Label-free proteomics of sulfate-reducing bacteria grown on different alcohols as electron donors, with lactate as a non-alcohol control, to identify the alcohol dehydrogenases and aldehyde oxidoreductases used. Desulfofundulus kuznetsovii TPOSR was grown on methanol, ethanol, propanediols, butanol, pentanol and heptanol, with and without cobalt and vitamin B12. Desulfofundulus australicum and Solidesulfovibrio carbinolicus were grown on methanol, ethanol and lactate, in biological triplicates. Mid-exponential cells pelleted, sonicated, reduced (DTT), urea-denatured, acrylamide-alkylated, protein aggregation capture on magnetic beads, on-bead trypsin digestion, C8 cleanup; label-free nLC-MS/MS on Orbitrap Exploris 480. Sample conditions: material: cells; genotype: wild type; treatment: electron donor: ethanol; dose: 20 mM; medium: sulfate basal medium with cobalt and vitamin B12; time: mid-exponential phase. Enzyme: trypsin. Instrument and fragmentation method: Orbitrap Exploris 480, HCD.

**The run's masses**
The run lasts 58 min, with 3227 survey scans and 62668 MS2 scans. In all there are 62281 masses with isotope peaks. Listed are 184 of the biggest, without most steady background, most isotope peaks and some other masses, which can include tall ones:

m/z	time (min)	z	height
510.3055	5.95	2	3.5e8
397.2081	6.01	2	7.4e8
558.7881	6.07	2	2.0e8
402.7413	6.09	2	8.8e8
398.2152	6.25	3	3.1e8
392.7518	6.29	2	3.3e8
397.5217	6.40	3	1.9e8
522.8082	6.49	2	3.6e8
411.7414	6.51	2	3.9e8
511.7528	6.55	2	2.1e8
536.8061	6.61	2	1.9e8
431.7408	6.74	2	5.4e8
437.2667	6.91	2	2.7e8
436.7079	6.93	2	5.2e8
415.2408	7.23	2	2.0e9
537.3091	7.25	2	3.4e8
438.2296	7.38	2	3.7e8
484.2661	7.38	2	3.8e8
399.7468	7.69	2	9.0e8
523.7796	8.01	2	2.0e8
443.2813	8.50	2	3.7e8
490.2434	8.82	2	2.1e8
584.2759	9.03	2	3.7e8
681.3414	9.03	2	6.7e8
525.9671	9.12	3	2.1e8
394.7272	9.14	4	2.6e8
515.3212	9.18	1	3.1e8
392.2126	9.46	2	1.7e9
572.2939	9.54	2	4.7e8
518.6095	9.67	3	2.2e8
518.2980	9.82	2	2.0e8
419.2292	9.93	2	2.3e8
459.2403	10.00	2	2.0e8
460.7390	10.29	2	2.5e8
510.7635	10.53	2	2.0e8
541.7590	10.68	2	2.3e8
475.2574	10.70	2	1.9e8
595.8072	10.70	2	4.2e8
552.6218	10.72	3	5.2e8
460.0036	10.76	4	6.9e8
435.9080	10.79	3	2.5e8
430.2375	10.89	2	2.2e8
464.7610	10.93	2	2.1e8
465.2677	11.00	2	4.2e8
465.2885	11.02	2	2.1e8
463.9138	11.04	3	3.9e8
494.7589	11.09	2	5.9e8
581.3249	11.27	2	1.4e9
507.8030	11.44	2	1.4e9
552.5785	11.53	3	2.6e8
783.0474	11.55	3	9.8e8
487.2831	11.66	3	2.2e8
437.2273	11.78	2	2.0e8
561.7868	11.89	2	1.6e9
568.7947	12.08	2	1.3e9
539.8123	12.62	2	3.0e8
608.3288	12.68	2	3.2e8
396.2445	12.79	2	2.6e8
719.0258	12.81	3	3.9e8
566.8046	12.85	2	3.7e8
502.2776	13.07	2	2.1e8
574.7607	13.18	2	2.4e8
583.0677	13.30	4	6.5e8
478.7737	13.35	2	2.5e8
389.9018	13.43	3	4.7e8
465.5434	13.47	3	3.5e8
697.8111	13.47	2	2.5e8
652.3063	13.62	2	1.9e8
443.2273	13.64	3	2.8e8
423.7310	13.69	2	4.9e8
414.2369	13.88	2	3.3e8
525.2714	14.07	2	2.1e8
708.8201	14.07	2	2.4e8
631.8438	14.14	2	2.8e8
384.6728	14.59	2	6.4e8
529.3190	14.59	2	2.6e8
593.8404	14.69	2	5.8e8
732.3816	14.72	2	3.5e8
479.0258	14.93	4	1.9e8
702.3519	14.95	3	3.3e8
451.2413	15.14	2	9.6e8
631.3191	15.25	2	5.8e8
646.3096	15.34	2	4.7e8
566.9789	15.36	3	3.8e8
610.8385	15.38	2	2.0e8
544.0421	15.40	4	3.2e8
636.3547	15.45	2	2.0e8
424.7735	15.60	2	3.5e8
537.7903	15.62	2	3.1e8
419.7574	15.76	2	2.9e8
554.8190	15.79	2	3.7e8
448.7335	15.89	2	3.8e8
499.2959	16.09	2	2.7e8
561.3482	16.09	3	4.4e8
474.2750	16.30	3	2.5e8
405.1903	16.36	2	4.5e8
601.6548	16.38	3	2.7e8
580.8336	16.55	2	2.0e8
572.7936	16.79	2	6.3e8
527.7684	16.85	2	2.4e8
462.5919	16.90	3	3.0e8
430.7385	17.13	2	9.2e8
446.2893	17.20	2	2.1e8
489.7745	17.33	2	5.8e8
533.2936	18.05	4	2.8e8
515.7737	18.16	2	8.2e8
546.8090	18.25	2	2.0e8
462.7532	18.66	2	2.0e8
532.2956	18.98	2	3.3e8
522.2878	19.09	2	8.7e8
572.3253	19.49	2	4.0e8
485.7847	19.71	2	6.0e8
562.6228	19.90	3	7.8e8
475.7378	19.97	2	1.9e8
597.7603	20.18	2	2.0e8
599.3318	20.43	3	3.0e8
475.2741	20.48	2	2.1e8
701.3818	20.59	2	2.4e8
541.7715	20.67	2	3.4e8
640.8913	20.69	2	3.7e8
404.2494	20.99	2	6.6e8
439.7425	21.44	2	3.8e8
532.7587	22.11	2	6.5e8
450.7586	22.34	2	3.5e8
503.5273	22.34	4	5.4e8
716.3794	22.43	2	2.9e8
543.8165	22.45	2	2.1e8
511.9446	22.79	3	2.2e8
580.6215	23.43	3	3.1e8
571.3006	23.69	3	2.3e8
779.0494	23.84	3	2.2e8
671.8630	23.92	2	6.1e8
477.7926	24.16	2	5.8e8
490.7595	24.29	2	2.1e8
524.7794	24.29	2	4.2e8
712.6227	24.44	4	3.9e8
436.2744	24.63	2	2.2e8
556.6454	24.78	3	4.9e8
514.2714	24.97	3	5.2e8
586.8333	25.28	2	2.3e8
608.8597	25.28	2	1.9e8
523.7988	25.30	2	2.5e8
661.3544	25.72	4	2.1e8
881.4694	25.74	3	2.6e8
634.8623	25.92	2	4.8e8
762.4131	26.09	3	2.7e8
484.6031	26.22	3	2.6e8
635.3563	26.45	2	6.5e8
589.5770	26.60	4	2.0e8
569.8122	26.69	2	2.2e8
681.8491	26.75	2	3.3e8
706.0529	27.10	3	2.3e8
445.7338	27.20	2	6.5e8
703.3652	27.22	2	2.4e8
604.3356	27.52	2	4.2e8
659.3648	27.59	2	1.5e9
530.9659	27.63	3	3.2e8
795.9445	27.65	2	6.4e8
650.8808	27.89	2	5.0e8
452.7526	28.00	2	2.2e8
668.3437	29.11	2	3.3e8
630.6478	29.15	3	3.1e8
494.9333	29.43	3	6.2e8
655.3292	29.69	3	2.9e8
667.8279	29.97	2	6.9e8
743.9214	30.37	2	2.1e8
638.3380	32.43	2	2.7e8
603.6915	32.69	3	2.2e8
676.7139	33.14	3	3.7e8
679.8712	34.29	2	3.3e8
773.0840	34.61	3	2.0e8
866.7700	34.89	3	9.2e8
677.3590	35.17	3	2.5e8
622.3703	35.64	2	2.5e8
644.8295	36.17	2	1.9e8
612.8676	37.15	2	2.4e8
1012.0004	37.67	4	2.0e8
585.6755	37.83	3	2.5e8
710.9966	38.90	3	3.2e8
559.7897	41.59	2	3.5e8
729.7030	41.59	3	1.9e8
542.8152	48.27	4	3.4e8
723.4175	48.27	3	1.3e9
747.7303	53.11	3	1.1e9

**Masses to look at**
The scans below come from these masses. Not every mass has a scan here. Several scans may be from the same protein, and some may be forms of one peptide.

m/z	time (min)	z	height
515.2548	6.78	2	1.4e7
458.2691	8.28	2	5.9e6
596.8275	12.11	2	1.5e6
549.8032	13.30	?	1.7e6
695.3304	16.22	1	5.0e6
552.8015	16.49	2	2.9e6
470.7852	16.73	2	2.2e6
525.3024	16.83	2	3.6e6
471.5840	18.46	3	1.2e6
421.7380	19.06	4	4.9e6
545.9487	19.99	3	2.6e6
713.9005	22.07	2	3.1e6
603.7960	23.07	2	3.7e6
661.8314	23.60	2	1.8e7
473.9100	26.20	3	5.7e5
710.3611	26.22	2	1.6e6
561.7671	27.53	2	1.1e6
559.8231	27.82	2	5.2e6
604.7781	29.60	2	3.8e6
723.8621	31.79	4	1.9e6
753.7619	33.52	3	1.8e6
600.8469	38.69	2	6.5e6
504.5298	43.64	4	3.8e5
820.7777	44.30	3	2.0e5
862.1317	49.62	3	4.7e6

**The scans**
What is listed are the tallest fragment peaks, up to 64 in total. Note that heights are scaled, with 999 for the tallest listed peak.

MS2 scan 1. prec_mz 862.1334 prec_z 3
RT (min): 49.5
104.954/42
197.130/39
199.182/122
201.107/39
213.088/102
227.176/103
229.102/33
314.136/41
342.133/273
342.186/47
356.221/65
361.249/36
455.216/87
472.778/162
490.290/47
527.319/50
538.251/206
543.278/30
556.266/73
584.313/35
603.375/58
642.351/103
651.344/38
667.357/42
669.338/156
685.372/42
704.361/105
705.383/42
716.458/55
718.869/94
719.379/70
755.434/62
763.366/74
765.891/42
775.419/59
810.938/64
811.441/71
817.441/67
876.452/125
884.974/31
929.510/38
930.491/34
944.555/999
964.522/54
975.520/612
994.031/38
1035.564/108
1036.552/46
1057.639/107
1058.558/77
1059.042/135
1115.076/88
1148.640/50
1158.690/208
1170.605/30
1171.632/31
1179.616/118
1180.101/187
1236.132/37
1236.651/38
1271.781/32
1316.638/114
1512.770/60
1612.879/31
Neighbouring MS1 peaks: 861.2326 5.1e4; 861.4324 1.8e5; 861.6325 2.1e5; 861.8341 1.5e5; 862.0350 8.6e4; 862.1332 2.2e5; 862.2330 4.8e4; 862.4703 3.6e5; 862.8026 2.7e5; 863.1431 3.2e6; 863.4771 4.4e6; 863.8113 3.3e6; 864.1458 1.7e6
Putative peptide: ILEIEETTRHDVIAFLTAVEER 99%
Source protein: Adenylosuccinate lyase (C3Y92_19930, A0A4P6HRR1, Solidesulfovibrio carbinolicus)
Explained peaks: 704.361 = y6+ | 817.441 = y7+ | 964.522 = y8+ | 1035.564 = y9+ | 1148.640 = y10+ | 929.510 = y16++ | 994.031 = y17++ | 1058.558 = y18++ | 1115.076 = y19++ | 1179.616 = y20++ | 1236.132 = y21++ | 227.176 = b2+ | 356.221 = b3+ | 669.338 = b11++ | 718.869 = b12++ | 775.419 = b13++ | 810.938 = b14++ | 1170.605 = y20-H2O++ | 199.182 = a2+ | 811.441 = b14++ M+1

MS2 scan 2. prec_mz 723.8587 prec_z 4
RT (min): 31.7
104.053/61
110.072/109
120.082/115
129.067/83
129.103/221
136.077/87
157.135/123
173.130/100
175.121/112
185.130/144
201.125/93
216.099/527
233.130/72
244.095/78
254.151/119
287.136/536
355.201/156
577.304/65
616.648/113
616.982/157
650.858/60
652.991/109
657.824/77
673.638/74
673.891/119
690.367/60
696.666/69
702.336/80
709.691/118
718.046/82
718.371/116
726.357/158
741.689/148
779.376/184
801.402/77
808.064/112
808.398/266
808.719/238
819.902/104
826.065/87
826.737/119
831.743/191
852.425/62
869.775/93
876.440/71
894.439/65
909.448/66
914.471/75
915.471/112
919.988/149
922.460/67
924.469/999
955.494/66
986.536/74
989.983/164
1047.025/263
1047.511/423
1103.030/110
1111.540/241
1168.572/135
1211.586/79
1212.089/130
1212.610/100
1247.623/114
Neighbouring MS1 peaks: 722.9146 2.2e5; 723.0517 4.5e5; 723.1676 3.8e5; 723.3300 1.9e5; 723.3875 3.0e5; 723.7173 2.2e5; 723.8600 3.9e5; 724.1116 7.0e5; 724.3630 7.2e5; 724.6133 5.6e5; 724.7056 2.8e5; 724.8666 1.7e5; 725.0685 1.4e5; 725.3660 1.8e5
Putative peptide: TNALASLENMPLWHERDISHSSVER 99%
Source protein: Adenylosuccinate lyase (C3Y92_19930, A0A4P6HRR1, Solidesulfovibrio carbinolicus)
Explained peaks: 175.121 = y1+ | 577.304 = y5+ | 801.402 = y7+ | 657.824 = y11++ | 726.357 = y12++ | 924.469 = y15++ | 616.648 = y15+++ | 1047.025 = y17++ | 1111.540 = y18++ | 1211.586 = y20++ | 808.064 = y20+++ | 831.743 = y21+++ | 216.099 = b2+ | 287.136 = b3+ | 914.471 = b9+ | 989.983 = b17++ | 1168.572 = y10-NH3+ | 915.471 = y15-H2O++ | 1103.030 = y18-NH3++ | 157.135 = int(AL-CO) | 173.130 = int(SL-CO) | 185.130 = int(AL) | 201.125 = int(SL) | 244.095 = int(EN) | 104.053 = imm. M | 110.072 = imm. H | 616.982 = y15+++ M+1 | 808.398 = y20+++ M+1 | 1212.089 = y20++ M+1

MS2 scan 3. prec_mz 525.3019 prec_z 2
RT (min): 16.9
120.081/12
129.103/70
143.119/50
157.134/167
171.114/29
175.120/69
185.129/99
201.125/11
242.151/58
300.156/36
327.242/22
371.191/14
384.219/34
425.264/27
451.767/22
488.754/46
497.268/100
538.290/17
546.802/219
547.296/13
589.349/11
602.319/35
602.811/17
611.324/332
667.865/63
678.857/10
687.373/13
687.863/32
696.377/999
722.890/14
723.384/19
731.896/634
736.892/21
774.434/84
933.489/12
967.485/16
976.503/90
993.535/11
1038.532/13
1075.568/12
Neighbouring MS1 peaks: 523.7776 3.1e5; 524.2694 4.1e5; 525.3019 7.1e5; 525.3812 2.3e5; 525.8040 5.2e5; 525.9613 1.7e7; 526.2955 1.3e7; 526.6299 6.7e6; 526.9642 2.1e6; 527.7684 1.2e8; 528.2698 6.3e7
Putative peptide: FKGQLMIGR 90%
Source protein: Adenylosuccinate lyase (C3Y92_19930, A0A4P6HRR1, Solidesulfovibrio carbinolicus)
Explained peaks: 175.120 = y1+ | 589.349 = y5+ | 774.434 = y7+ | 451.767 = y8++ | 687.373 = b6-H2O+ | 120.081 = imm. F

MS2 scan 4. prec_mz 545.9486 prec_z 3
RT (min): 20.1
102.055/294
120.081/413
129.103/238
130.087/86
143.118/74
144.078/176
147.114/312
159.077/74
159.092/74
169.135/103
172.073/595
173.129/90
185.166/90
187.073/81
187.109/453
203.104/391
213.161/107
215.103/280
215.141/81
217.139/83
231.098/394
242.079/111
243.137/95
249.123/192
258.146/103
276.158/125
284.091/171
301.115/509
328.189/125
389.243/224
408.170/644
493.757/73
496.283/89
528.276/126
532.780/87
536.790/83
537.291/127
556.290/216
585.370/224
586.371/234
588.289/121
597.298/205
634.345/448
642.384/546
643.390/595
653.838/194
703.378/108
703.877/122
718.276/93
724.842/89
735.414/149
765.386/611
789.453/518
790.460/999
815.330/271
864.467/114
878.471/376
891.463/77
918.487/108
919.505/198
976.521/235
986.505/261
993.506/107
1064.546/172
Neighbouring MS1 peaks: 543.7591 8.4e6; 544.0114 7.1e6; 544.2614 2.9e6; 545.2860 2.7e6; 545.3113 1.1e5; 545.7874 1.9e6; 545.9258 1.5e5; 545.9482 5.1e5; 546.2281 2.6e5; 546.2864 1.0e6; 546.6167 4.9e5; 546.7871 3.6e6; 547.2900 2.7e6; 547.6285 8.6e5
Putative peptide: TEVLEAEEGFAKGQK 99%
Source protein: Adenylosuccinate lyase (C3Y92_19930, A0A4P6HRR1, Solidesulfovibrio carbinolicus)
Explained peaks: 147.114 = y1+ | 735.414 = y7+ | 864.467 = y8+ | 993.506 = y9+ | 1064.546 = y10+ | 532.780 = y10++ | 597.298 = y11++ | 653.838 = y12++ | 703.378 = y13++ | 231.098 = b2+ | 129.103 = y1-H2O+ | 130.087 = y1-NH3+ | 258.146 = y2-NH3+ | 588.289 = y11-H2O++ | 203.104 = a2+ | 102.055 = imm. E | 120.081 = imm. F | 703.877 = y13++ M+1
Likely co-fragmented peptide: NGEFGPVIEK/2 at m/z 545.29, with 172.073 = b2+ | 276.158 = y2+ | 301.115 = b3+ | 389.243 = y3+ | 642.384 = y6+ | 789.453 = y7+

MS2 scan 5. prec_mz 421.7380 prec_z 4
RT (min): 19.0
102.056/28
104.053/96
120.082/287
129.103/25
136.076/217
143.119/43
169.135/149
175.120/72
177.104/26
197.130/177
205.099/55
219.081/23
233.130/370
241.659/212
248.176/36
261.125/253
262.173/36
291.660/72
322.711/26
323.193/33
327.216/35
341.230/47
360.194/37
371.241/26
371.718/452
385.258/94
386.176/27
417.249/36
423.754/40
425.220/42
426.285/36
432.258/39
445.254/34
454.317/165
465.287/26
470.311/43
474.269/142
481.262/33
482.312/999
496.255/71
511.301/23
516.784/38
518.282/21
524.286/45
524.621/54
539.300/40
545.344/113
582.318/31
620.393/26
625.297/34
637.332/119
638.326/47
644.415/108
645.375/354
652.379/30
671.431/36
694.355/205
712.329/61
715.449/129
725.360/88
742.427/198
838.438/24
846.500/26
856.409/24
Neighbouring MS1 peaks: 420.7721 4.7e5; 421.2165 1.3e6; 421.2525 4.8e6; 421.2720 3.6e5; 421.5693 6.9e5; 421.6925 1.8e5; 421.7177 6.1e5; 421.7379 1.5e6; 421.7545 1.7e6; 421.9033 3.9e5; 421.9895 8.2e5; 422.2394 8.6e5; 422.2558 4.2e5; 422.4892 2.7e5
Putative peptide: LGRVPEADMAVIREK 90%
Source protein: Adenylosuccinate lyase (C3Y92_19930, A0A4P6HRR1, Solidesulfovibrio carbinolicus)
Explained peaks: 432.258 = y3+ | 545.344 = y4+ | 644.415 = y5+ | 322.711 = y5++ | 715.449 = y6+ | 846.500 = y7+ | 423.754 = y7++ | 481.262 = y8++ | 516.784 = y9++ | 524.286 = y14+++ | 327.216 = b3+ | 426.285 = b4+ | 262.173 = b5++ | 652.379 = b6+ | 838.438 = b8+ | 129.103 = y1-H2O+ | 143.119 = a2+ | 102.056 = imm. E | 104.053 = imm. M | 524.621 = y14+++ M+1
Likely co-fragmented peptide: VPYPPLR/2 at m/z 421.25, with 175.120 = y1+ | 197.130 = b2+ | 360.194 = b3+ | 385.258 = y3+ | 482.312 = y4+ | 645.375 = y5+ | 742.427 = y6+

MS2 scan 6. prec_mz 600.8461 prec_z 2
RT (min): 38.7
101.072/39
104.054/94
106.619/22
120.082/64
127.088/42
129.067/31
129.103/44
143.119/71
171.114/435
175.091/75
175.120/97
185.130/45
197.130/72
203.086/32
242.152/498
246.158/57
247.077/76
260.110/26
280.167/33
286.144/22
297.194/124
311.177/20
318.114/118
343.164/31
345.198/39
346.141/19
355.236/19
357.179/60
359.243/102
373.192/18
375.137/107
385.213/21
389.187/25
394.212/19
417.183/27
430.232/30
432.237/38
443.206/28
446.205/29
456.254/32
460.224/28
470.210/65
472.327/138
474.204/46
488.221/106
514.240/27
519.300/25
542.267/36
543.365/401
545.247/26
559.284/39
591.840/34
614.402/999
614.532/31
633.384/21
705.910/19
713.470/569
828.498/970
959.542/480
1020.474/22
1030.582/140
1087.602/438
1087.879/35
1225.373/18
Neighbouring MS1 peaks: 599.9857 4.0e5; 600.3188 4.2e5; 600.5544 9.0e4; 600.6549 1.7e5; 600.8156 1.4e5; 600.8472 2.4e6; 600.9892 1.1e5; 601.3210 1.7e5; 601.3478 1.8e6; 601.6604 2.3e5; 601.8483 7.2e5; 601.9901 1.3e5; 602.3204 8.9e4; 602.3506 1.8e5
Putative peptide: LGAMDVAALLAR 99%
Source protein: Adenine deaminase (ade, A0A4P6HQV5, Solidesulfovibrio carbinolicus)
Explained peaks: 175.120 = y1+ | 246.158 = y2+ | 359.243 = y3+ | 472.327 = y4+ | 543.365 = y5+ | 614.402 = y6+ | 713.470 = y7+ | 828.498 = y8+ | 959.542 = y9+ | 1030.582 = y10+ | 1087.602 = y11+ | 171.114 = b2+ | 242.152 = b3+ | 373.192 = b4+ | 488.221 = b5+ | 470.210 = b5-H2O+ | 143.119 = a2+ | 345.198 = a4+ | 460.224 = a5+ | 591.840 = precursor-H2O++ | 101.072 = int(GA-CO) | 129.067 = int(GA) | 175.091 = int(AM-CO) | 185.130 = int(AL) | 203.086 = int(AM) | 247.077 = int(MD) | 260.110 = int(GAM) | 286.144 = int(DVA) | 318.114 = int(AMD) | 355.236 = int(VAAL) | 357.179 = int(DVAA) | 375.137 = int(GAMD) | 417.183 = int(AMDV) | 104.054 = imm. M

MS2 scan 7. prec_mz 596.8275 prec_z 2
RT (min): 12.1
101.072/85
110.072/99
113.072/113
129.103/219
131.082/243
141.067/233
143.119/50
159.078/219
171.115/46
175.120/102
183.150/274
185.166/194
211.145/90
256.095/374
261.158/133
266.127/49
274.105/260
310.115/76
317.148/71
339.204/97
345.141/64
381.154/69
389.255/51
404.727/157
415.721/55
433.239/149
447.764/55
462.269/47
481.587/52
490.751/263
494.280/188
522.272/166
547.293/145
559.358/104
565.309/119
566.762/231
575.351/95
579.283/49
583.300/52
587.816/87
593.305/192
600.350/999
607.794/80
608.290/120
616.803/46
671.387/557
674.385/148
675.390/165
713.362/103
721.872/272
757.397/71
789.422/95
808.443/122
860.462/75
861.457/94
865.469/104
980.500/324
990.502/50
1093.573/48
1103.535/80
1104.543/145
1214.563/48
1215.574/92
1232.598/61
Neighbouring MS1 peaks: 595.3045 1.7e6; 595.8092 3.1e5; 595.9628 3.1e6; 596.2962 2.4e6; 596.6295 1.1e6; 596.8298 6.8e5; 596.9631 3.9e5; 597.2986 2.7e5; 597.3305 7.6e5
Putative peptide: VIDGHAPGLTGR 99%
Source protein: Adenine deaminase (ade, A0A4P6HQV5, Solidesulfovibrio carbinolicus)
Explained peaks: 175.120 = y1+ | 600.350 = y6+ | 671.387 = y7+ | 808.443 = y8+ | 404.727 = y8++ | 865.469 = y9+ | 433.239 = y9++ | 980.500 = y10+ | 490.751 = y10++ | 1093.573 = y11+ | 547.293 = y11++ | 522.272 = b5+ | 593.305 = b6+ | 860.462 = b9+ | 185.166 = a2+ | 565.309 = a6+ | 587.816 = precursor-H2O++ | 143.119 = int(GL-CO) | 171.115 = int(GL) | 266.127 = int(GHA) | 310.115 = int(DGH) | 339.204 = int(APGL) | 381.154 = int(DGHA) | 110.072 = imm. H
Likely co-fragmented peptide: GTDAPIQNEADNGLKNK/3 at m/z 595.64, with 159.078 = b2+ | 261.158 = y2+ | 274.105 = b3+ | 345.141 = b4+ | 389.255 = y3+ | 559.358 = y5+

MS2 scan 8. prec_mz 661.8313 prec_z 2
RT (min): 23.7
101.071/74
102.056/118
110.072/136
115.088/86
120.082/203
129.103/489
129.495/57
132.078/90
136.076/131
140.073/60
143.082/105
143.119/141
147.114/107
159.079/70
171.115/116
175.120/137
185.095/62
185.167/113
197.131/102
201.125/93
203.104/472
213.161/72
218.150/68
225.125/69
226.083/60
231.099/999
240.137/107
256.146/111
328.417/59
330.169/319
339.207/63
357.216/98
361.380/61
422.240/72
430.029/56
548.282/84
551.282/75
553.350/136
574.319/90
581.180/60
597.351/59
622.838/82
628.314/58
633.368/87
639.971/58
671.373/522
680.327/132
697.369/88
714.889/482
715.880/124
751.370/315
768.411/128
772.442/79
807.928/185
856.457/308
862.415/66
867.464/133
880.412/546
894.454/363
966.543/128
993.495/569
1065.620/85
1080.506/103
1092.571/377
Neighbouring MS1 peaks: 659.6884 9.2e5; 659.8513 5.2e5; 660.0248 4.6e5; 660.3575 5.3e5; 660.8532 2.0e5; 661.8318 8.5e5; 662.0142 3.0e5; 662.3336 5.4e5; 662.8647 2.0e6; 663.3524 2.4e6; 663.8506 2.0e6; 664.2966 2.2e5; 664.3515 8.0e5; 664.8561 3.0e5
Against scan 4, this peptide measures about 313.18 Da lighter. The peaks in common include scan 4's b2+ and y1+. Shifted by that mass: that scan's y7+ to 422.240 (y4+ here), y8+ to 551.282 (y5+ here), y9+ to 680.327 (y6+ here), y10+ to 751.370 (y7+ here).
Putative peptide: TEVLEAEEGFAK 99%
Source protein: Adenylosuccinate lyase (C3Y92_19930, A0A4P6HRR1, Solidesulfovibrio carbinolicus)
Explained peaks: 147.114 = y1+ | 218.150 = y2+ | 422.240 = y4+ | 551.282 = y5+ | 680.327 = y6+ | 751.370 = y7+ | 880.412 = y8+ | 993.495 = y9+ | 1092.571 = y10+ | 231.099 = b2+ | 330.169 = b3+ | 129.103 = y1-H2O+ | 201.125 = y2-NH3+ | 862.415 = y8-H2O+ | 203.104 = a2+ | 185.167 = int(VL-CO) | 213.161 = int(VL) | 102.056 = imm. E | 120.082 = imm. F

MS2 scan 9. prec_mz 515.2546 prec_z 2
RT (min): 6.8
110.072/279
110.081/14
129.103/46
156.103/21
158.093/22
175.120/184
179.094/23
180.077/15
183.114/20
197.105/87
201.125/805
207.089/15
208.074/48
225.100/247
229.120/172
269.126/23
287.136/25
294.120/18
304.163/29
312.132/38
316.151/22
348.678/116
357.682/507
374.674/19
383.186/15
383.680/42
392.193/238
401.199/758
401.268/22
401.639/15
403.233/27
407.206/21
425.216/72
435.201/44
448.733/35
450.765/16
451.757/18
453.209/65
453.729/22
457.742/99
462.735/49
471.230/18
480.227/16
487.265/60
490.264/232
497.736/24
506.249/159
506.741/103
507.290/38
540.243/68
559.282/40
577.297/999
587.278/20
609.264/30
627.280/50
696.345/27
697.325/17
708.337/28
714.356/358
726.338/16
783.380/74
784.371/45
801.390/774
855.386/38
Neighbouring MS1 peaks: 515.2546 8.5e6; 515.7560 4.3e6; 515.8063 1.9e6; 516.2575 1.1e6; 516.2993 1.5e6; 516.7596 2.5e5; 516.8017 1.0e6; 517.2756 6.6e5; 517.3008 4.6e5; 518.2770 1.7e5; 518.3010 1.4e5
Against scan 2, this peptide measures about 1862.91 Da lighter. The peaks in common include that scan's y1+, y5+ and y7+.
Putative peptide: DISHSSVER 99%
Source protein: Adenylosuccinate lyase (C3Y92_19930, A0A4P6HRR1, Solidesulfovibrio carbinolicus)
Explained peaks: 175.120 = y1+ | 304.163 = y2+ | 403.233 = y3+ | 490.264 = y4+ | 577.297 = y5+ | 714.356 = y6+ | 357.682 = y6++ | 801.390 = y7+ | 401.199 = y7++ | 457.742 = y8++ | 229.120 = b2+ | 316.151 = b3+ | 453.209 = b4+ | 540.243 = b5+ | 627.280 = b6+ | 855.386 = b8+ | 158.093 = y1-NH3+ | 287.136 = y2-NH3+ | 559.282 = y5-H2O+ | 696.345 = y6-H2O+ | 697.325 = y6-NH3+ | 348.678 = y6-H2O++ | 783.380 = y7-H2O+ | 392.193 = y7-H2O++ | 448.733 = y8-H2O++ | 435.201 = b4-H2O+ | 609.264 = b6-H2O+ | 708.337 = b7-H2O+ | 201.125 = a2+ | 425.216 = a4+ | 506.249 = precursor-H2O++ | 506.741 = precursor-NH3++ | 197.105 = int(SH-CO) | 207.089 = int(SH-H2O) | 225.100 = int(SH) | 294.120 = int(SHS-H2O) | 312.132 = int(SHS) | 110.072 = imm. H

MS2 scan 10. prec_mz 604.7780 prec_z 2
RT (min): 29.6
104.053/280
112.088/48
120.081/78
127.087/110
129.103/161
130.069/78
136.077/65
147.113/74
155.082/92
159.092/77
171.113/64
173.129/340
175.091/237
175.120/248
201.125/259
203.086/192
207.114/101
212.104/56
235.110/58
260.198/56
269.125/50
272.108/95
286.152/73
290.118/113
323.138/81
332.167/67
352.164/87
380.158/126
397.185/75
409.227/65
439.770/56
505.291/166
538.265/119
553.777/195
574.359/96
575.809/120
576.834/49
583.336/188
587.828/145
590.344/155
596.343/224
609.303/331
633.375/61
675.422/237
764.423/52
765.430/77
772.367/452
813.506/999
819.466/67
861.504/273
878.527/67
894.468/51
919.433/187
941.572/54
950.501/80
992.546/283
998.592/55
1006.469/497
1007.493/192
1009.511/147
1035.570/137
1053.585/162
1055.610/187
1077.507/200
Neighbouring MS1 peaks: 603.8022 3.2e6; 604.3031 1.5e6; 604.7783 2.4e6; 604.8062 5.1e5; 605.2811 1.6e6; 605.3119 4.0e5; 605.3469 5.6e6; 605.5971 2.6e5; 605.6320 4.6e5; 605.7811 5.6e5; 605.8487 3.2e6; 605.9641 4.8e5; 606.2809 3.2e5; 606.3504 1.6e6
Putative peptide: MASFYAEFSR 99%
Source protein: Adenylosuccinate lyase (C3Y92_19930, A0A4P6HRR1, Solidesulfovibrio carbinolicus)
Explained peaks: 175.120 = y1+ | 538.265 = y4+ | 609.303 = y5+ | 772.367 = y6+ | 919.433 = y7+ | 1006.469 = y8+ | 1077.507 = y9+ | 203.086 = b2+ | 290.118 = b3+ | 272.108 = b3-H2O+ | 175.091 = a2+ | 104.053 = imm. M | 112.088 = imm. R-NH3 | 120.081 = imm. F | 136.077 = imm. Y

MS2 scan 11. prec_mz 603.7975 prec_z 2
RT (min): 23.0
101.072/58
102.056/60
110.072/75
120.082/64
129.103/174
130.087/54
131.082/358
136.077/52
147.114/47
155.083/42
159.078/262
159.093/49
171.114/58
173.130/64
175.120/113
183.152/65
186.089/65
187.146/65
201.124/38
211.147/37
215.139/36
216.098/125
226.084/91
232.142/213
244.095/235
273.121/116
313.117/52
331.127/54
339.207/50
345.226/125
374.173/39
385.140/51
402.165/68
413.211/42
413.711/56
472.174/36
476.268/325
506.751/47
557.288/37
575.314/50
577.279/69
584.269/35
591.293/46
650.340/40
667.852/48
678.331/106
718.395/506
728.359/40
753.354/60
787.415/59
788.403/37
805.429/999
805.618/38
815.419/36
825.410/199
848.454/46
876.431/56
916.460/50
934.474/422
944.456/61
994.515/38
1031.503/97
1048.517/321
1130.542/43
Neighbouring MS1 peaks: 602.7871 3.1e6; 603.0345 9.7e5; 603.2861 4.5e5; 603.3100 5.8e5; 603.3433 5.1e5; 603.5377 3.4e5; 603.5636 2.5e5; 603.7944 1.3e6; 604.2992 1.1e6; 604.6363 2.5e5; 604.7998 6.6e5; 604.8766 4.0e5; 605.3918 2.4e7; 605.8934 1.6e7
Putative peptide: SANESLEMLGR 99%
Source protein: Adenine deaminase (ade, A0A4P6HQV5, Solidesulfovibrio carbinolicus)
Explained peaks: 175.120 = y1+ | 232.142 = y2+ | 345.226 = y3+ | 476.268 = y4+ | 718.395 = y6+ | 805.429 = y7+ | 934.474 = y8+ | 1048.517 = y9+ | 159.078 = b2+ | 273.121 = b3+ | 402.165 = b4+ | 787.415 = y7-H2O+ | 788.403 = y7-NH3+ | 916.460 = y8-H2O+ | 385.140 = b4-NH3+ | 472.174 = b5-NH3+ | 584.269 = b6-H2O+ | 131.082 = a2+ | 374.173 = a4+ | 171.114 = int(LG) | 173.130 = int(SL-CO) | 186.089 = int(AN) | 201.124 = int(SL) | 216.098 = int(NE-CO) | 226.084 = int(NE-H2O) | 244.095 = int(NE) | 313.117 = int(NES-H2O) | 331.127 = int(NES) | 102.056 = imm. E

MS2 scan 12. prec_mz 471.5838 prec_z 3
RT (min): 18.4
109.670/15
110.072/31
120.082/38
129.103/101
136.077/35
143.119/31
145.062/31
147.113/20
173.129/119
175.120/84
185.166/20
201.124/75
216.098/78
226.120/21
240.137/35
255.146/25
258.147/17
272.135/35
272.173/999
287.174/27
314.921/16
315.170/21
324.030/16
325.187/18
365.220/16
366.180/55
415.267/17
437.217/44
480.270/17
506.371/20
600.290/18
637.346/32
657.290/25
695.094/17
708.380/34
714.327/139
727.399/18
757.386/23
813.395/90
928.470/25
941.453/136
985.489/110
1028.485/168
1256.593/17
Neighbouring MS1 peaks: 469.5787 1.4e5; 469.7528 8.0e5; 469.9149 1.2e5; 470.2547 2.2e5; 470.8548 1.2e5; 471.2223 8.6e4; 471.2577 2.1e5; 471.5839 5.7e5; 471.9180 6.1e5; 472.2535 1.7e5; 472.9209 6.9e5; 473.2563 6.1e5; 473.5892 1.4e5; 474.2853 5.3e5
Putative peptide: ISGAVGGYAHLDPR 99%
Source protein: Adenylosuccinate lyase (C3Y92_19930, A0A4P6HRR1, Solidesulfovibrio carbinolicus)
Explained peaks: 175.120 = y1+ | 272.173 = y2+ | 637.346 = y5+ | 708.380 = y6+ | 928.470 = y8+ | 985.489 = y9+ | 201.124 = b2+ | 258.147 = b3+ | 255.146 = y2-NH3+ | 240.137 = b3-H2O+ | 173.129 = a2+ | 145.062 = int(SG) | 216.098 = int(SGA) | 315.170 = int(SGAV) | 366.180 = int(HLD) | 437.217 = int(AHLD) | 110.072 = imm. H | 136.077 = imm. Y

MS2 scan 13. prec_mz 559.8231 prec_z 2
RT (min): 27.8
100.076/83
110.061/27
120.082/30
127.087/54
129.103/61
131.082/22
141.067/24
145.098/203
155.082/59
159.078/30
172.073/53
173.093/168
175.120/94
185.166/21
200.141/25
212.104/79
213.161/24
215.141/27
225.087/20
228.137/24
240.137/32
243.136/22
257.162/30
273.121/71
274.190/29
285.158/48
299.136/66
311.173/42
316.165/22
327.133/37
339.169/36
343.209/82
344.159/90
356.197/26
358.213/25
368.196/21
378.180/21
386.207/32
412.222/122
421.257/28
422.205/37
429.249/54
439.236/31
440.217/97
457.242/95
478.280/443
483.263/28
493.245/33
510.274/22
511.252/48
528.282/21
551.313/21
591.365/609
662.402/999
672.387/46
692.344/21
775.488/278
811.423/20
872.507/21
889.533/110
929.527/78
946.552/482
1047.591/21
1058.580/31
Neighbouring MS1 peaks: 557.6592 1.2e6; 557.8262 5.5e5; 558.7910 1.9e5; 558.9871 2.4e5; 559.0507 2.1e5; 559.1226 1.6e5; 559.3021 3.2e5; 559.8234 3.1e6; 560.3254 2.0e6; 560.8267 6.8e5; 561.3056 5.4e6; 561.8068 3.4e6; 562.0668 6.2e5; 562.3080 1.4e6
Putative peptide: ATGNLALGFVR 99%
Source protein: Adenine deaminase (ade, A0A4P6HQV5, Solidesulfovibrio carbinolicus)
Explained peaks: 175.120 = y1+ | 274.190 = y2+ | 421.257 = y3+ | 478.280 = y4+ | 591.365 = y5+ | 662.402 = y6+ | 775.488 = y7+ | 889.533 = y8+ | 946.552 = y9+ | 173.093 = b2+ | 344.159 = b4+ | 457.242 = b5+ | 528.282 = b6+ | 257.162 = y2-NH3+ | 872.507 = y8-NH3+ | 929.527 = y9-NH3+ | 155.082 = b2-H2O+ | 212.104 = b3-H2O+ | 327.133 = b4-NH3+ | 439.236 = b5-H2O+ | 440.217 = b5-NH3+ | 510.274 = b6-H2O+ | 511.252 = b6-NH3+ | 145.098 = a2+ | 316.165 = a4+ | 429.249 = a5+ | 551.313 = precursor-NH3++ | 131.082 = int(TG-CO) | 141.067 = int(TG-H2O) | 159.078 = int(TG) | 172.073 = int(GN) | 200.141 = int(NL-CO) | 228.137 = int(NL) | 273.121 = int(TGN) | 285.158 = int(GNL) | 356.197 = int(GNLA) | 386.207 = int(TGNL) | 120.082 = imm. F

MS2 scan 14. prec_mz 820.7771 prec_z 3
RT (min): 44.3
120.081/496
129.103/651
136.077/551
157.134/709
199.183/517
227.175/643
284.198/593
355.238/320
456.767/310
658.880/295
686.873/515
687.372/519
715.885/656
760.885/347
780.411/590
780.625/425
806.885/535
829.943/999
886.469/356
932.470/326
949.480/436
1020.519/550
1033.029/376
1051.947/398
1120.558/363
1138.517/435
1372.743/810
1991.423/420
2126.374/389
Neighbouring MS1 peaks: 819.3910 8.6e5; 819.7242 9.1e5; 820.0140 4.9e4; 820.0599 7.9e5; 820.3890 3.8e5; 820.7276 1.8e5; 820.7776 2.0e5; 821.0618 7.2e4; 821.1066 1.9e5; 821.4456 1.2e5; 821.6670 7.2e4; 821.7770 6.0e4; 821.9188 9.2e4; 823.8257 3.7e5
Putative peptide: ILGLAEVMNFPGVVAGDETMLRK 90%
Source protein: Adenine deaminase (ade, A0A4P6HQV5, Solidesulfovibrio carbinolicus)
Explained peaks: 949.480 = y8+ | 1020.519 = y9+ | 1372.743 = y13+ | 686.873 = y13++ | 932.470 = y17++ | 227.175 = b2+ | 284.198 = b3+ | 129.103 = y1-H2O+ | 199.183 = a2+ | 355.238 = int(LGLA) | 120.081 = imm. F | 687.372 = y13++ M+1

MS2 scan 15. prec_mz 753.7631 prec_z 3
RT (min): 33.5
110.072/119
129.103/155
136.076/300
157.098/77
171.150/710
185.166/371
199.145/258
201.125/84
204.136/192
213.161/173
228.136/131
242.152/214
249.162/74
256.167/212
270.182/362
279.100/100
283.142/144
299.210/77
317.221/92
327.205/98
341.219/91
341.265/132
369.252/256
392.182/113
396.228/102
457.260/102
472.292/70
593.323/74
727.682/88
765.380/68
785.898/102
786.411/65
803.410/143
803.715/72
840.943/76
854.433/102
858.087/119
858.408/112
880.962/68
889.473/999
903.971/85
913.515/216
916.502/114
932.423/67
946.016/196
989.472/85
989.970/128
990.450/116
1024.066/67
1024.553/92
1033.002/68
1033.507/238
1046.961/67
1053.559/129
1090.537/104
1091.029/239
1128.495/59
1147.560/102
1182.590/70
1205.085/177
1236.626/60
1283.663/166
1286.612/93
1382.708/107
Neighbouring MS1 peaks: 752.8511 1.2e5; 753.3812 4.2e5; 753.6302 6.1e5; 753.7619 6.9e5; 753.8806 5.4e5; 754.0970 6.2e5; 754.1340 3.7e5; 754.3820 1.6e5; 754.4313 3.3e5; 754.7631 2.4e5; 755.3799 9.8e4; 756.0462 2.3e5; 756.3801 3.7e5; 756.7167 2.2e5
Putative peptide: VIGVIPGQIVTEHLEMAPTVR 99%
Source protein: Adenine deaminase (ade, A0A4P6HQV5, Solidesulfovibrio carbinolicus)
Explained peaks: 472.292 = y4+ | 803.410 = y7+ | 916.502 = y8+ | 1053.559 = y9+ | 1182.590 = y10+ | 1283.663 = y11+ | 1382.708 = y12+ | 840.943 = y15++ | 889.473 = y16++ | 946.016 = y17++ | 1024.066 = y19++ | 213.161 = b2+ | 270.182 = b3+ | 369.252 = b4+ | 228.136 = y4-NH3++ | 880.962 = y16-NH3++ | 185.166 = a2+ | 283.142 = int(PGQ) | 341.219 = int(QIV) | 396.228 = int(IPGQ) | 110.072 = imm. H
Likely co-fragmented peptide: VVGALYDIDSGDVHWFGEHPSNANLIGK/4 at m/z 753.38, with 199.145 = b2+ | 204.136 = y2+ | 256.167 = b3+ | 317.221 = y3+ | 327.205 = b4+ | 913.515 = y9+

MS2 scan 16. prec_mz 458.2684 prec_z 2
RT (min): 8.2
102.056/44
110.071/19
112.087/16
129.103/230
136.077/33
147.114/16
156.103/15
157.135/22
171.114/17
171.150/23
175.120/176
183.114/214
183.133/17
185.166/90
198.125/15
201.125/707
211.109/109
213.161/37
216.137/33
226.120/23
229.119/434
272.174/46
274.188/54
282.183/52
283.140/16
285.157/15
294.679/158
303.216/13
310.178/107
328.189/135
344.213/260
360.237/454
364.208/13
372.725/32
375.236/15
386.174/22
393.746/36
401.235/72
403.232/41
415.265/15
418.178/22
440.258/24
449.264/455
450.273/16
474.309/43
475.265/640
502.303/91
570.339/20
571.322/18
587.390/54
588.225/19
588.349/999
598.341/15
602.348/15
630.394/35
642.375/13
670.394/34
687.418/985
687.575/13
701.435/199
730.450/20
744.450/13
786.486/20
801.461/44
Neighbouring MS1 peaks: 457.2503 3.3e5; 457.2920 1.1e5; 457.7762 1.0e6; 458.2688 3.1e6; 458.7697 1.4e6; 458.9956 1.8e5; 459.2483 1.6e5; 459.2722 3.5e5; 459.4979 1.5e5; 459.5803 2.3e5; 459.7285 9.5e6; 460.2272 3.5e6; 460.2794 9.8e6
Putative peptide: EVVLDGKR 99%
Source protein: Adenine deaminase (ade, A0A4P6HQV5, Solidesulfovibrio carbinolicus)
Explained peaks: 175.120 = y1+ | 303.216 = y2+ | 360.237 = y3+ | 475.265 = y4+ | 588.349 = y5+ | 294.679 = y5++ | 687.418 = y6+ | 344.213 = y6++ | 786.486 = y7+ | 393.746 = y7++ | 229.119 = b2+ | 328.189 = b3+ | 570.339 = y5-H2O+ | 571.322 = y5-NH3+ | 670.394 = y6-NH3+ | 211.109 = b2-H2O+ | 310.178 = b3-H2O+ | 102.056 = a1+ | 201.125 = a2+ | 449.264 = precursor-H2O++ | 185.166 = int(VL-CO) | 213.161 = int(VL) | 112.087 = imm. R-NH3
Likely co-fragmented peptide: SKNLVTVR/2 at m/z 458.79, with 216.137 = b2+ | 274.188 = y2+ | 375.236 = y3+ | 474.309 = y4+ | 587.390 = y5+ | 701.435 = y6+

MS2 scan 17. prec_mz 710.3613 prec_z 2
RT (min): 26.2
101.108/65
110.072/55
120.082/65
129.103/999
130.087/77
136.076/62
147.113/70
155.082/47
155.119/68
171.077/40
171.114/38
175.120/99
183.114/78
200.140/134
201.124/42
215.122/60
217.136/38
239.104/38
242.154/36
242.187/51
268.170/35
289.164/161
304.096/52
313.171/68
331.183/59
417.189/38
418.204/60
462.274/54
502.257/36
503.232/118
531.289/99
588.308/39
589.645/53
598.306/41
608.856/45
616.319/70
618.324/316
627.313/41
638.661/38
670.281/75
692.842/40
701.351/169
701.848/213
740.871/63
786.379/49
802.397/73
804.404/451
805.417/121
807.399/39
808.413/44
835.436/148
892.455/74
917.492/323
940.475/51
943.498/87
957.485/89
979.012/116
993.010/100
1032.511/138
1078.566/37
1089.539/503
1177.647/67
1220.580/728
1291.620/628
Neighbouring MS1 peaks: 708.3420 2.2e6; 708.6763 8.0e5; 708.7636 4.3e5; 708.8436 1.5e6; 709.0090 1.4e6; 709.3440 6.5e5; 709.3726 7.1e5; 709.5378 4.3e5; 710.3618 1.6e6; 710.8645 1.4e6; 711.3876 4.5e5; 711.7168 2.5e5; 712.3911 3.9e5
Putative peptide: KAMGDLWSLENR 99%
Source protein: Adenylosuccinate lyase (C3Y92_19930, A0A4P6HRR1, Solidesulfovibrio carbinolicus)
Explained peaks: 175.120 = y1+ | 289.164 = y2+ | 418.204 = y3+ | 531.289 = y4+ | 618.324 = y5+ | 804.404 = y6+ | 917.492 = y7+ | 1032.511 = y8+ | 1089.539 = y9+ | 1220.580 = y10+ | 1291.620 = y11+ | 200.140 = b2+ | 331.183 = b3+ | 503.232 = b5+ | 616.319 = b6+ | 802.397 = b7+ | 183.114 = b2-NH3+ | 313.171 = b3-H2O+ | 598.306 = b6-H2O+ | 101.108 = a1+ | 701.351 = precursor-H2O++ | 701.848 = precursor-NH3++ | 201.124 = int(SL) | 304.096 = int(MGD)

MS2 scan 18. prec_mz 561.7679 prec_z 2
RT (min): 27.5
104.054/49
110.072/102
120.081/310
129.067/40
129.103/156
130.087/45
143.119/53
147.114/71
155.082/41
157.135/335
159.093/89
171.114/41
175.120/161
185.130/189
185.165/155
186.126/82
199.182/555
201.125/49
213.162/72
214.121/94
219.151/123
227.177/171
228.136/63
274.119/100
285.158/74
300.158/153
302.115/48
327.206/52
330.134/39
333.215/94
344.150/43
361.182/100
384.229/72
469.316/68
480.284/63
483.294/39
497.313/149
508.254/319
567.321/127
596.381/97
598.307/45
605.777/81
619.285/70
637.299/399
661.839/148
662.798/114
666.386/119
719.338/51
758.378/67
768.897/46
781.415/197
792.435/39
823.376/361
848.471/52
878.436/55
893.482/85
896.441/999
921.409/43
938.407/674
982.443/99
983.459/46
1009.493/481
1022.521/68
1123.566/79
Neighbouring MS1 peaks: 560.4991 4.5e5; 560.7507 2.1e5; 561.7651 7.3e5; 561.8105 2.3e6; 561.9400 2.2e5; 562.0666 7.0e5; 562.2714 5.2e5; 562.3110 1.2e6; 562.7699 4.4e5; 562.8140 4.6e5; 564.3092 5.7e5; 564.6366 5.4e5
Putative peptide: LADWEFADR 99%
Source protein: Adenine deaminase (ade, A0A4P6HQV5, Solidesulfovibrio carbinolicus)
Explained peaks: 175.120 = y1+ | 361.182 = y3+ | 508.254 = y4+ | 637.299 = y5+ | 823.376 = y6+ | 938.407 = y7+ | 185.130 = b2+ | 300.158 = b3+ | 619.285 = y5-H2O+ | 157.135 = a2+ | 120.081 = imm. F | 159.093 = imm. W
Likely co-fragmented peptide: IVGGVAVINVGAATETEMKEKK/4 at m/z 561.82, with 147.114 = y1+ | 213.162 = b2+ | 327.206 = b4+ | 497.313 = b6+ | 596.381 = b7+ | 792.435 = y6+ | 893.482 = y7+ | 1022.521 = y8+

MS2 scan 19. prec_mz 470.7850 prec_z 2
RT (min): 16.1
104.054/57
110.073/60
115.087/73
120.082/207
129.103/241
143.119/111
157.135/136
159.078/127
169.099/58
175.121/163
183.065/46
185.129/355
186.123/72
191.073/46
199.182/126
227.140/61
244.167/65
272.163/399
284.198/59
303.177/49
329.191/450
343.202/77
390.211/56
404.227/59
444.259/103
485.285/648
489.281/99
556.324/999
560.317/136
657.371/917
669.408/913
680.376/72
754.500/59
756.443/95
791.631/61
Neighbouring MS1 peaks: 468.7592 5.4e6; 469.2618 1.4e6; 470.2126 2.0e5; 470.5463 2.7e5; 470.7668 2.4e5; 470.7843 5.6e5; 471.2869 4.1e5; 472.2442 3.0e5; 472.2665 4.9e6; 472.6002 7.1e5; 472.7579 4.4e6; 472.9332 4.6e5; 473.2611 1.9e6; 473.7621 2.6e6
Putative peptide: LAVPAVSQR 99%
Source protein: Adenine deaminase (ade, A0A4P6HQV5, Solidesulfovibrio carbinolicus)
Explained peaks: 175.121 = y1+ | 303.177 = y2+ | 390.211 = y3+ | 489.281 = y4+ | 560.317 = y5+ | 657.371 = y6+ | 329.191 = y6++ | 756.443 = y7+ | 185.129 = b2+ | 284.198 = b3+ | 157.135 = a2+

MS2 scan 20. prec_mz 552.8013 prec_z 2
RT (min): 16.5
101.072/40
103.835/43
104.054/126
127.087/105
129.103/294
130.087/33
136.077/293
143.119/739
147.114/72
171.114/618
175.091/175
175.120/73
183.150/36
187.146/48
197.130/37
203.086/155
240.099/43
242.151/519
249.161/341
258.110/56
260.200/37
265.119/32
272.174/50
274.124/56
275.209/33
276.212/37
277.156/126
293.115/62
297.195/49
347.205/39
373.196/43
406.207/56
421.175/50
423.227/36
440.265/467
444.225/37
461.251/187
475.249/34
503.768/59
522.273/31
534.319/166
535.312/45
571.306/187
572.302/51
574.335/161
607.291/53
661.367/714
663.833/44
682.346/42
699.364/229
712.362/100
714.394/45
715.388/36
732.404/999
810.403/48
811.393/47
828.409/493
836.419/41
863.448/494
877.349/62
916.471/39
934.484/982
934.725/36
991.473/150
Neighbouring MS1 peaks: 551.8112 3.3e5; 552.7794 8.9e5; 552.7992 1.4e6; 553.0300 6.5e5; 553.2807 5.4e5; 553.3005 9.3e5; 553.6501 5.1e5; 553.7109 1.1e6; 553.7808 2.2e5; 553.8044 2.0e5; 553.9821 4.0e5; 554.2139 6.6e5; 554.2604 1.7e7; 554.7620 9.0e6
Putative peptide: AVAMASLNTAR 99%
Source protein: Adenine deaminase (ade, A0A4P6HQV5, Solidesulfovibrio carbinolicus)
Explained peaks: 175.120 = y1+ | 347.205 = y3+ | 461.251 = y4+ | 574.335 = y5+ | 661.367 = y6+ | 732.404 = y7+ | 863.448 = y8+ | 934.484 = y9+ | 171.114 = b2+ | 242.151 = b3+ | 373.196 = b4+ | 714.394 = y7-H2O+ | 916.471 = y9-H2O+ | 143.119 = a2+ | 175.091 = int(AM-CO) | 203.086 = int(AM) | 274.124 = int(AMA) | 104.054 = imm. M
Likely co-fragmented peptide: LYEQMPAPR/2 at m/z 552.78, with 272.174 = y2+ | 277.156 = b2+ | 440.265 = y4+ | 571.306 = y5+ | 699.364 = y6+ | 828.409 = y7+ | 991.473 = y8+

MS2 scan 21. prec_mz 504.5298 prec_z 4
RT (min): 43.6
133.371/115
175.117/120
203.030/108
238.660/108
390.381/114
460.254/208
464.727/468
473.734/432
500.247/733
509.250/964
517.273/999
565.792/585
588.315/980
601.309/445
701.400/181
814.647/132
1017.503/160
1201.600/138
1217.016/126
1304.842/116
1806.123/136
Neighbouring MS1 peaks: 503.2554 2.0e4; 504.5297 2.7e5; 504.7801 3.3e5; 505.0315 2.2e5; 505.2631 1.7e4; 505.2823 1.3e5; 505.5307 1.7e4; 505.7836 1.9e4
Putative peptide: DRHAAFFTALALIAGGVER 99%
Source protein: Adenylosuccinate lyase (C3Y92_19930, A0A4P6HRR1, Solidesulfovibrio carbinolicus)
Explained peaks: 175.117 = y1+ | 460.254 = y4+ | 517.273 = y5+ | 588.315 = y6+ | 701.400 = y7+ | 473.734 = b8++ | 1017.503 = b9+ | 509.250 = b9++ | 565.792 = b10++ | 1201.600 = b11+ | 601.309 = b11++ | 500.247 = y5-NH3+ | 464.727 = b8-H2O++

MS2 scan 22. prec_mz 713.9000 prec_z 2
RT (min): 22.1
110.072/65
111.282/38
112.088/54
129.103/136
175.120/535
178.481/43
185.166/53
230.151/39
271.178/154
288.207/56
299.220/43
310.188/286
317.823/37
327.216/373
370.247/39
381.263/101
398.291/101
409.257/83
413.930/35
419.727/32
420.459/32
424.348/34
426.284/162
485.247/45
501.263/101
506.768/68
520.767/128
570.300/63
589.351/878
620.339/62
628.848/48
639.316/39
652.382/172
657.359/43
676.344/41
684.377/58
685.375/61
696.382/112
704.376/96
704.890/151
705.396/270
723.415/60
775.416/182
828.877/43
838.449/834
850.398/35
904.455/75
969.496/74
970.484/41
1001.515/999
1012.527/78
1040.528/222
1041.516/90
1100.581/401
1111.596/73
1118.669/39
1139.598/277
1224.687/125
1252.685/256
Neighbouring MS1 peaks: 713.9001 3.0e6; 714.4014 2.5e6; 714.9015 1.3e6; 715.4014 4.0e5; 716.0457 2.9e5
Relative to scan 5, the neutral mass is about 257.14 Da lighter. Recurring here: scan 5's b3+, b4+, b6+ and b8+. Moved by the same mass: that scan's y3+ to 175.120 (y1+ here), y4+ to 288.207 (y2+ here), y7+ to 589.351 (y5+ here).
Putative peptide: LGRVPEADMAVIR 99%
Source protein: Adenylosuccinate lyase (C3Y92_19930, A0A4P6HRR1, Solidesulfovibrio carbinolicus)
Explained peaks: 175.120 = y1+ | 288.207 = y2+ | 589.351 = y5+ | 704.376 = y6+ | 775.416 = y7+ | 904.455 = y8+ | 1001.515 = y9+ | 501.263 = y9++ | 1100.581 = y10+ | 628.848 = y11++ | 657.359 = y12++ | 327.216 = b3+ | 426.284 = b4+ | 652.382 = b6+ | 723.415 = b7+ | 838.449 = b8+ | 419.727 = b8++ | 969.496 = b9+ | 485.247 = b9++ | 1040.528 = b10+ | 520.767 = b10++ | 1139.598 = b11+ | 570.300 = b11++ | 1252.685 = b12+ | 271.178 = y2-NH3+ | 370.247 = y3-NH3+ | 620.339 = y11-NH3++ | 310.188 = b3-NH3+ | 409.257 = b4-NH3+ | 299.220 = a3+ | 398.291 = a4+ | 1012.527 = a10+ | 1111.596 = a11+ | 1224.687 = a12+ | 704.890 = precursor-H2O++ | 705.396 = precursor-NH3++ | 112.088 = imm. R-NH3

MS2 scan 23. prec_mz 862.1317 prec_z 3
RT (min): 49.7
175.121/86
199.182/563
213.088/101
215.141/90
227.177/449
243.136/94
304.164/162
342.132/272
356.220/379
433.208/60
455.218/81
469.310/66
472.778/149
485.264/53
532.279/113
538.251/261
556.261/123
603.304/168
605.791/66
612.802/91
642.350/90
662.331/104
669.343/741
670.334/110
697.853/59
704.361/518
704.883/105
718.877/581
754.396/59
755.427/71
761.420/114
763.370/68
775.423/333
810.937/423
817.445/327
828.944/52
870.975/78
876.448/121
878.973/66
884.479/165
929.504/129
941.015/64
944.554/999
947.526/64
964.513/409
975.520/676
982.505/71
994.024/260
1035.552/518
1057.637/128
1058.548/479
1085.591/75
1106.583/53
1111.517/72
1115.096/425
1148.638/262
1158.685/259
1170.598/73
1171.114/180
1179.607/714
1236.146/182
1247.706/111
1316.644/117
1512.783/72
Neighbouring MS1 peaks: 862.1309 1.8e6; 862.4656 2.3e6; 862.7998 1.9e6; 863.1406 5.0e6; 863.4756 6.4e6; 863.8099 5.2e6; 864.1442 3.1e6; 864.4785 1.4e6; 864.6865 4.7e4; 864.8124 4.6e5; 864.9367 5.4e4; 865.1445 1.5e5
Same precursor as scan 1 and at about the same time. The peaks in common include scan 1's y9+, y10+, y16++, y17++, y18++, y19++, y20++ and y21++.
Putative peptide: ILEIEETTRHDVIAFLTAVEER 98%
Source protein: Adenylosuccinate lyase (C3Y92_19930, A0A4P6HRR1, Solidesulfovibrio carbinolicus)
Explained peaks: 175.121 = y1+ | 304.164 = y2+ | 433.208 = y3+ | 532.279 = y4+ | 704.361 = y6+ | 817.445 = y7+ | 964.513 = y8+ | 1035.552 = y9+ | 1148.638 = y10+ | 1247.706 = y11+ | 878.973 = y15++ | 929.504 = y16++ | 994.024 = y17++ | 1058.548 = y18++ | 1115.096 = y19++ | 1179.607 = y20++ | 1236.146 = y21++ | 227.177 = b2+ | 356.220 = b3+ | 469.310 = b4+ | 1085.591 = b9+ | 669.343 = b11++ | 718.877 = b12++ | 775.423 = b13++ | 810.937 = b14++ | 884.479 = b15++ | 941.015 = b16++ | 1106.583 = y19-NH3++ | 1170.598 = y20-H2O++ | 199.182 = a2+ | 215.141 = int(LT) | 243.136 = int(LE) | 485.264 = int(LEIE)

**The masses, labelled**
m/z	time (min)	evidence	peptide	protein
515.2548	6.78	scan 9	DISHSSVER	Adenylosuccinate lyase (A0A4P6HRR1)
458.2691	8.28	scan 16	EVVLDGKR	ade
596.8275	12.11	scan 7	VIDGHAPGLTGR	ade
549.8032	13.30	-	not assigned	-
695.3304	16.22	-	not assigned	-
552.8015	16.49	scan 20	AVAMASLNTAR	ade
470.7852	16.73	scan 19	LAVPAVSQR	ade
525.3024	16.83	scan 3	FKGQLMIGR	Adenylosuccinate lyase (A0A4P6HRR1)
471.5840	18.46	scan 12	ISGAVGGYAHLDPR	Adenylosuccinate lyase (A0A4P6HRR1)
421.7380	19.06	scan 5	LGRVPEADMAVIREK	Adenylosuccinate lyase (A0A4P6HRR1)
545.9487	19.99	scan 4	TEVLEAEEGFAKGQK	Adenylosuccinate lyase (A0A4P6HRR1)
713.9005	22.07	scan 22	LGRVPEADMAVIR	Adenylosuccinate lyase (A0A4P6HRR1)
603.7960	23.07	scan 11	SANESLEMLGR	ade
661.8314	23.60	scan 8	TEVLEAEEGFAK	Adenylosuccinate lyase (A0A4P6HRR1)
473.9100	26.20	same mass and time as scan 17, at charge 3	KAMGDLWSLENR	Adenylosuccinate lyase (A0A4P6HRR1)
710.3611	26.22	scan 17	KAMGDLWSLENR	Adenylosuccinate lyase (A0A4P6HRR1)
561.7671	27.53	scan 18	LADWEFADR	ade
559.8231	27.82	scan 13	ATGNLALGFVR	ade
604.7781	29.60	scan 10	MASFYAEFSR	Adenylosuccinate lyase (A0A4P6HRR1)
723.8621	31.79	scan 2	TNALASLENMPLWHERDISHSSVER	Adenylosuccinate lyase (A0A4P6HRR1)
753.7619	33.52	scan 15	VIGVIPGQIVTEHLEMAPTVR	ade
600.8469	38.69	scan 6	LGAMDVAALLAR	ade
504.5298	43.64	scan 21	DRHAAFFTALALIAGGVER	Adenylosuccinate lyase (A0A4P6HRR1)
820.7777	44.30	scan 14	ILGLAEVMNFPGVVAGDETMLRK	ade
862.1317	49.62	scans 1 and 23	ILEIEETTRHDVIAFLTAVEER	Adenylosuccinate lyase (A0A4P6HRR1)

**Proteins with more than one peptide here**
- Scans 1, 2, 3, 4, 5, 8, 9, 10, 12, 17, 21, 22 and 23: 12 peptides of Adenylosuccinate lyase (C3Y92_19930, A0A4P6HRR1, Solidesulfovibrio carbinolicus). These scans cover residues 8-19, 37-51, 59-80, 131-139, 154-163, 180-193, 217-235, 246-260 and 286-310 of its 430 residues.
- Scans 6, 7, 11, 13, 14, 15, 16, 18, 19 and 20: 10 peptides of Adenine deaminase (ade, A0A4P6HQV5, Solidesulfovibrio carbinolicus). These scans cover residues 2-12, 154-165, 170-192, 200-211, 304-314, 345-361, 381-389, 392-412 and 435-445 of its 578 residues.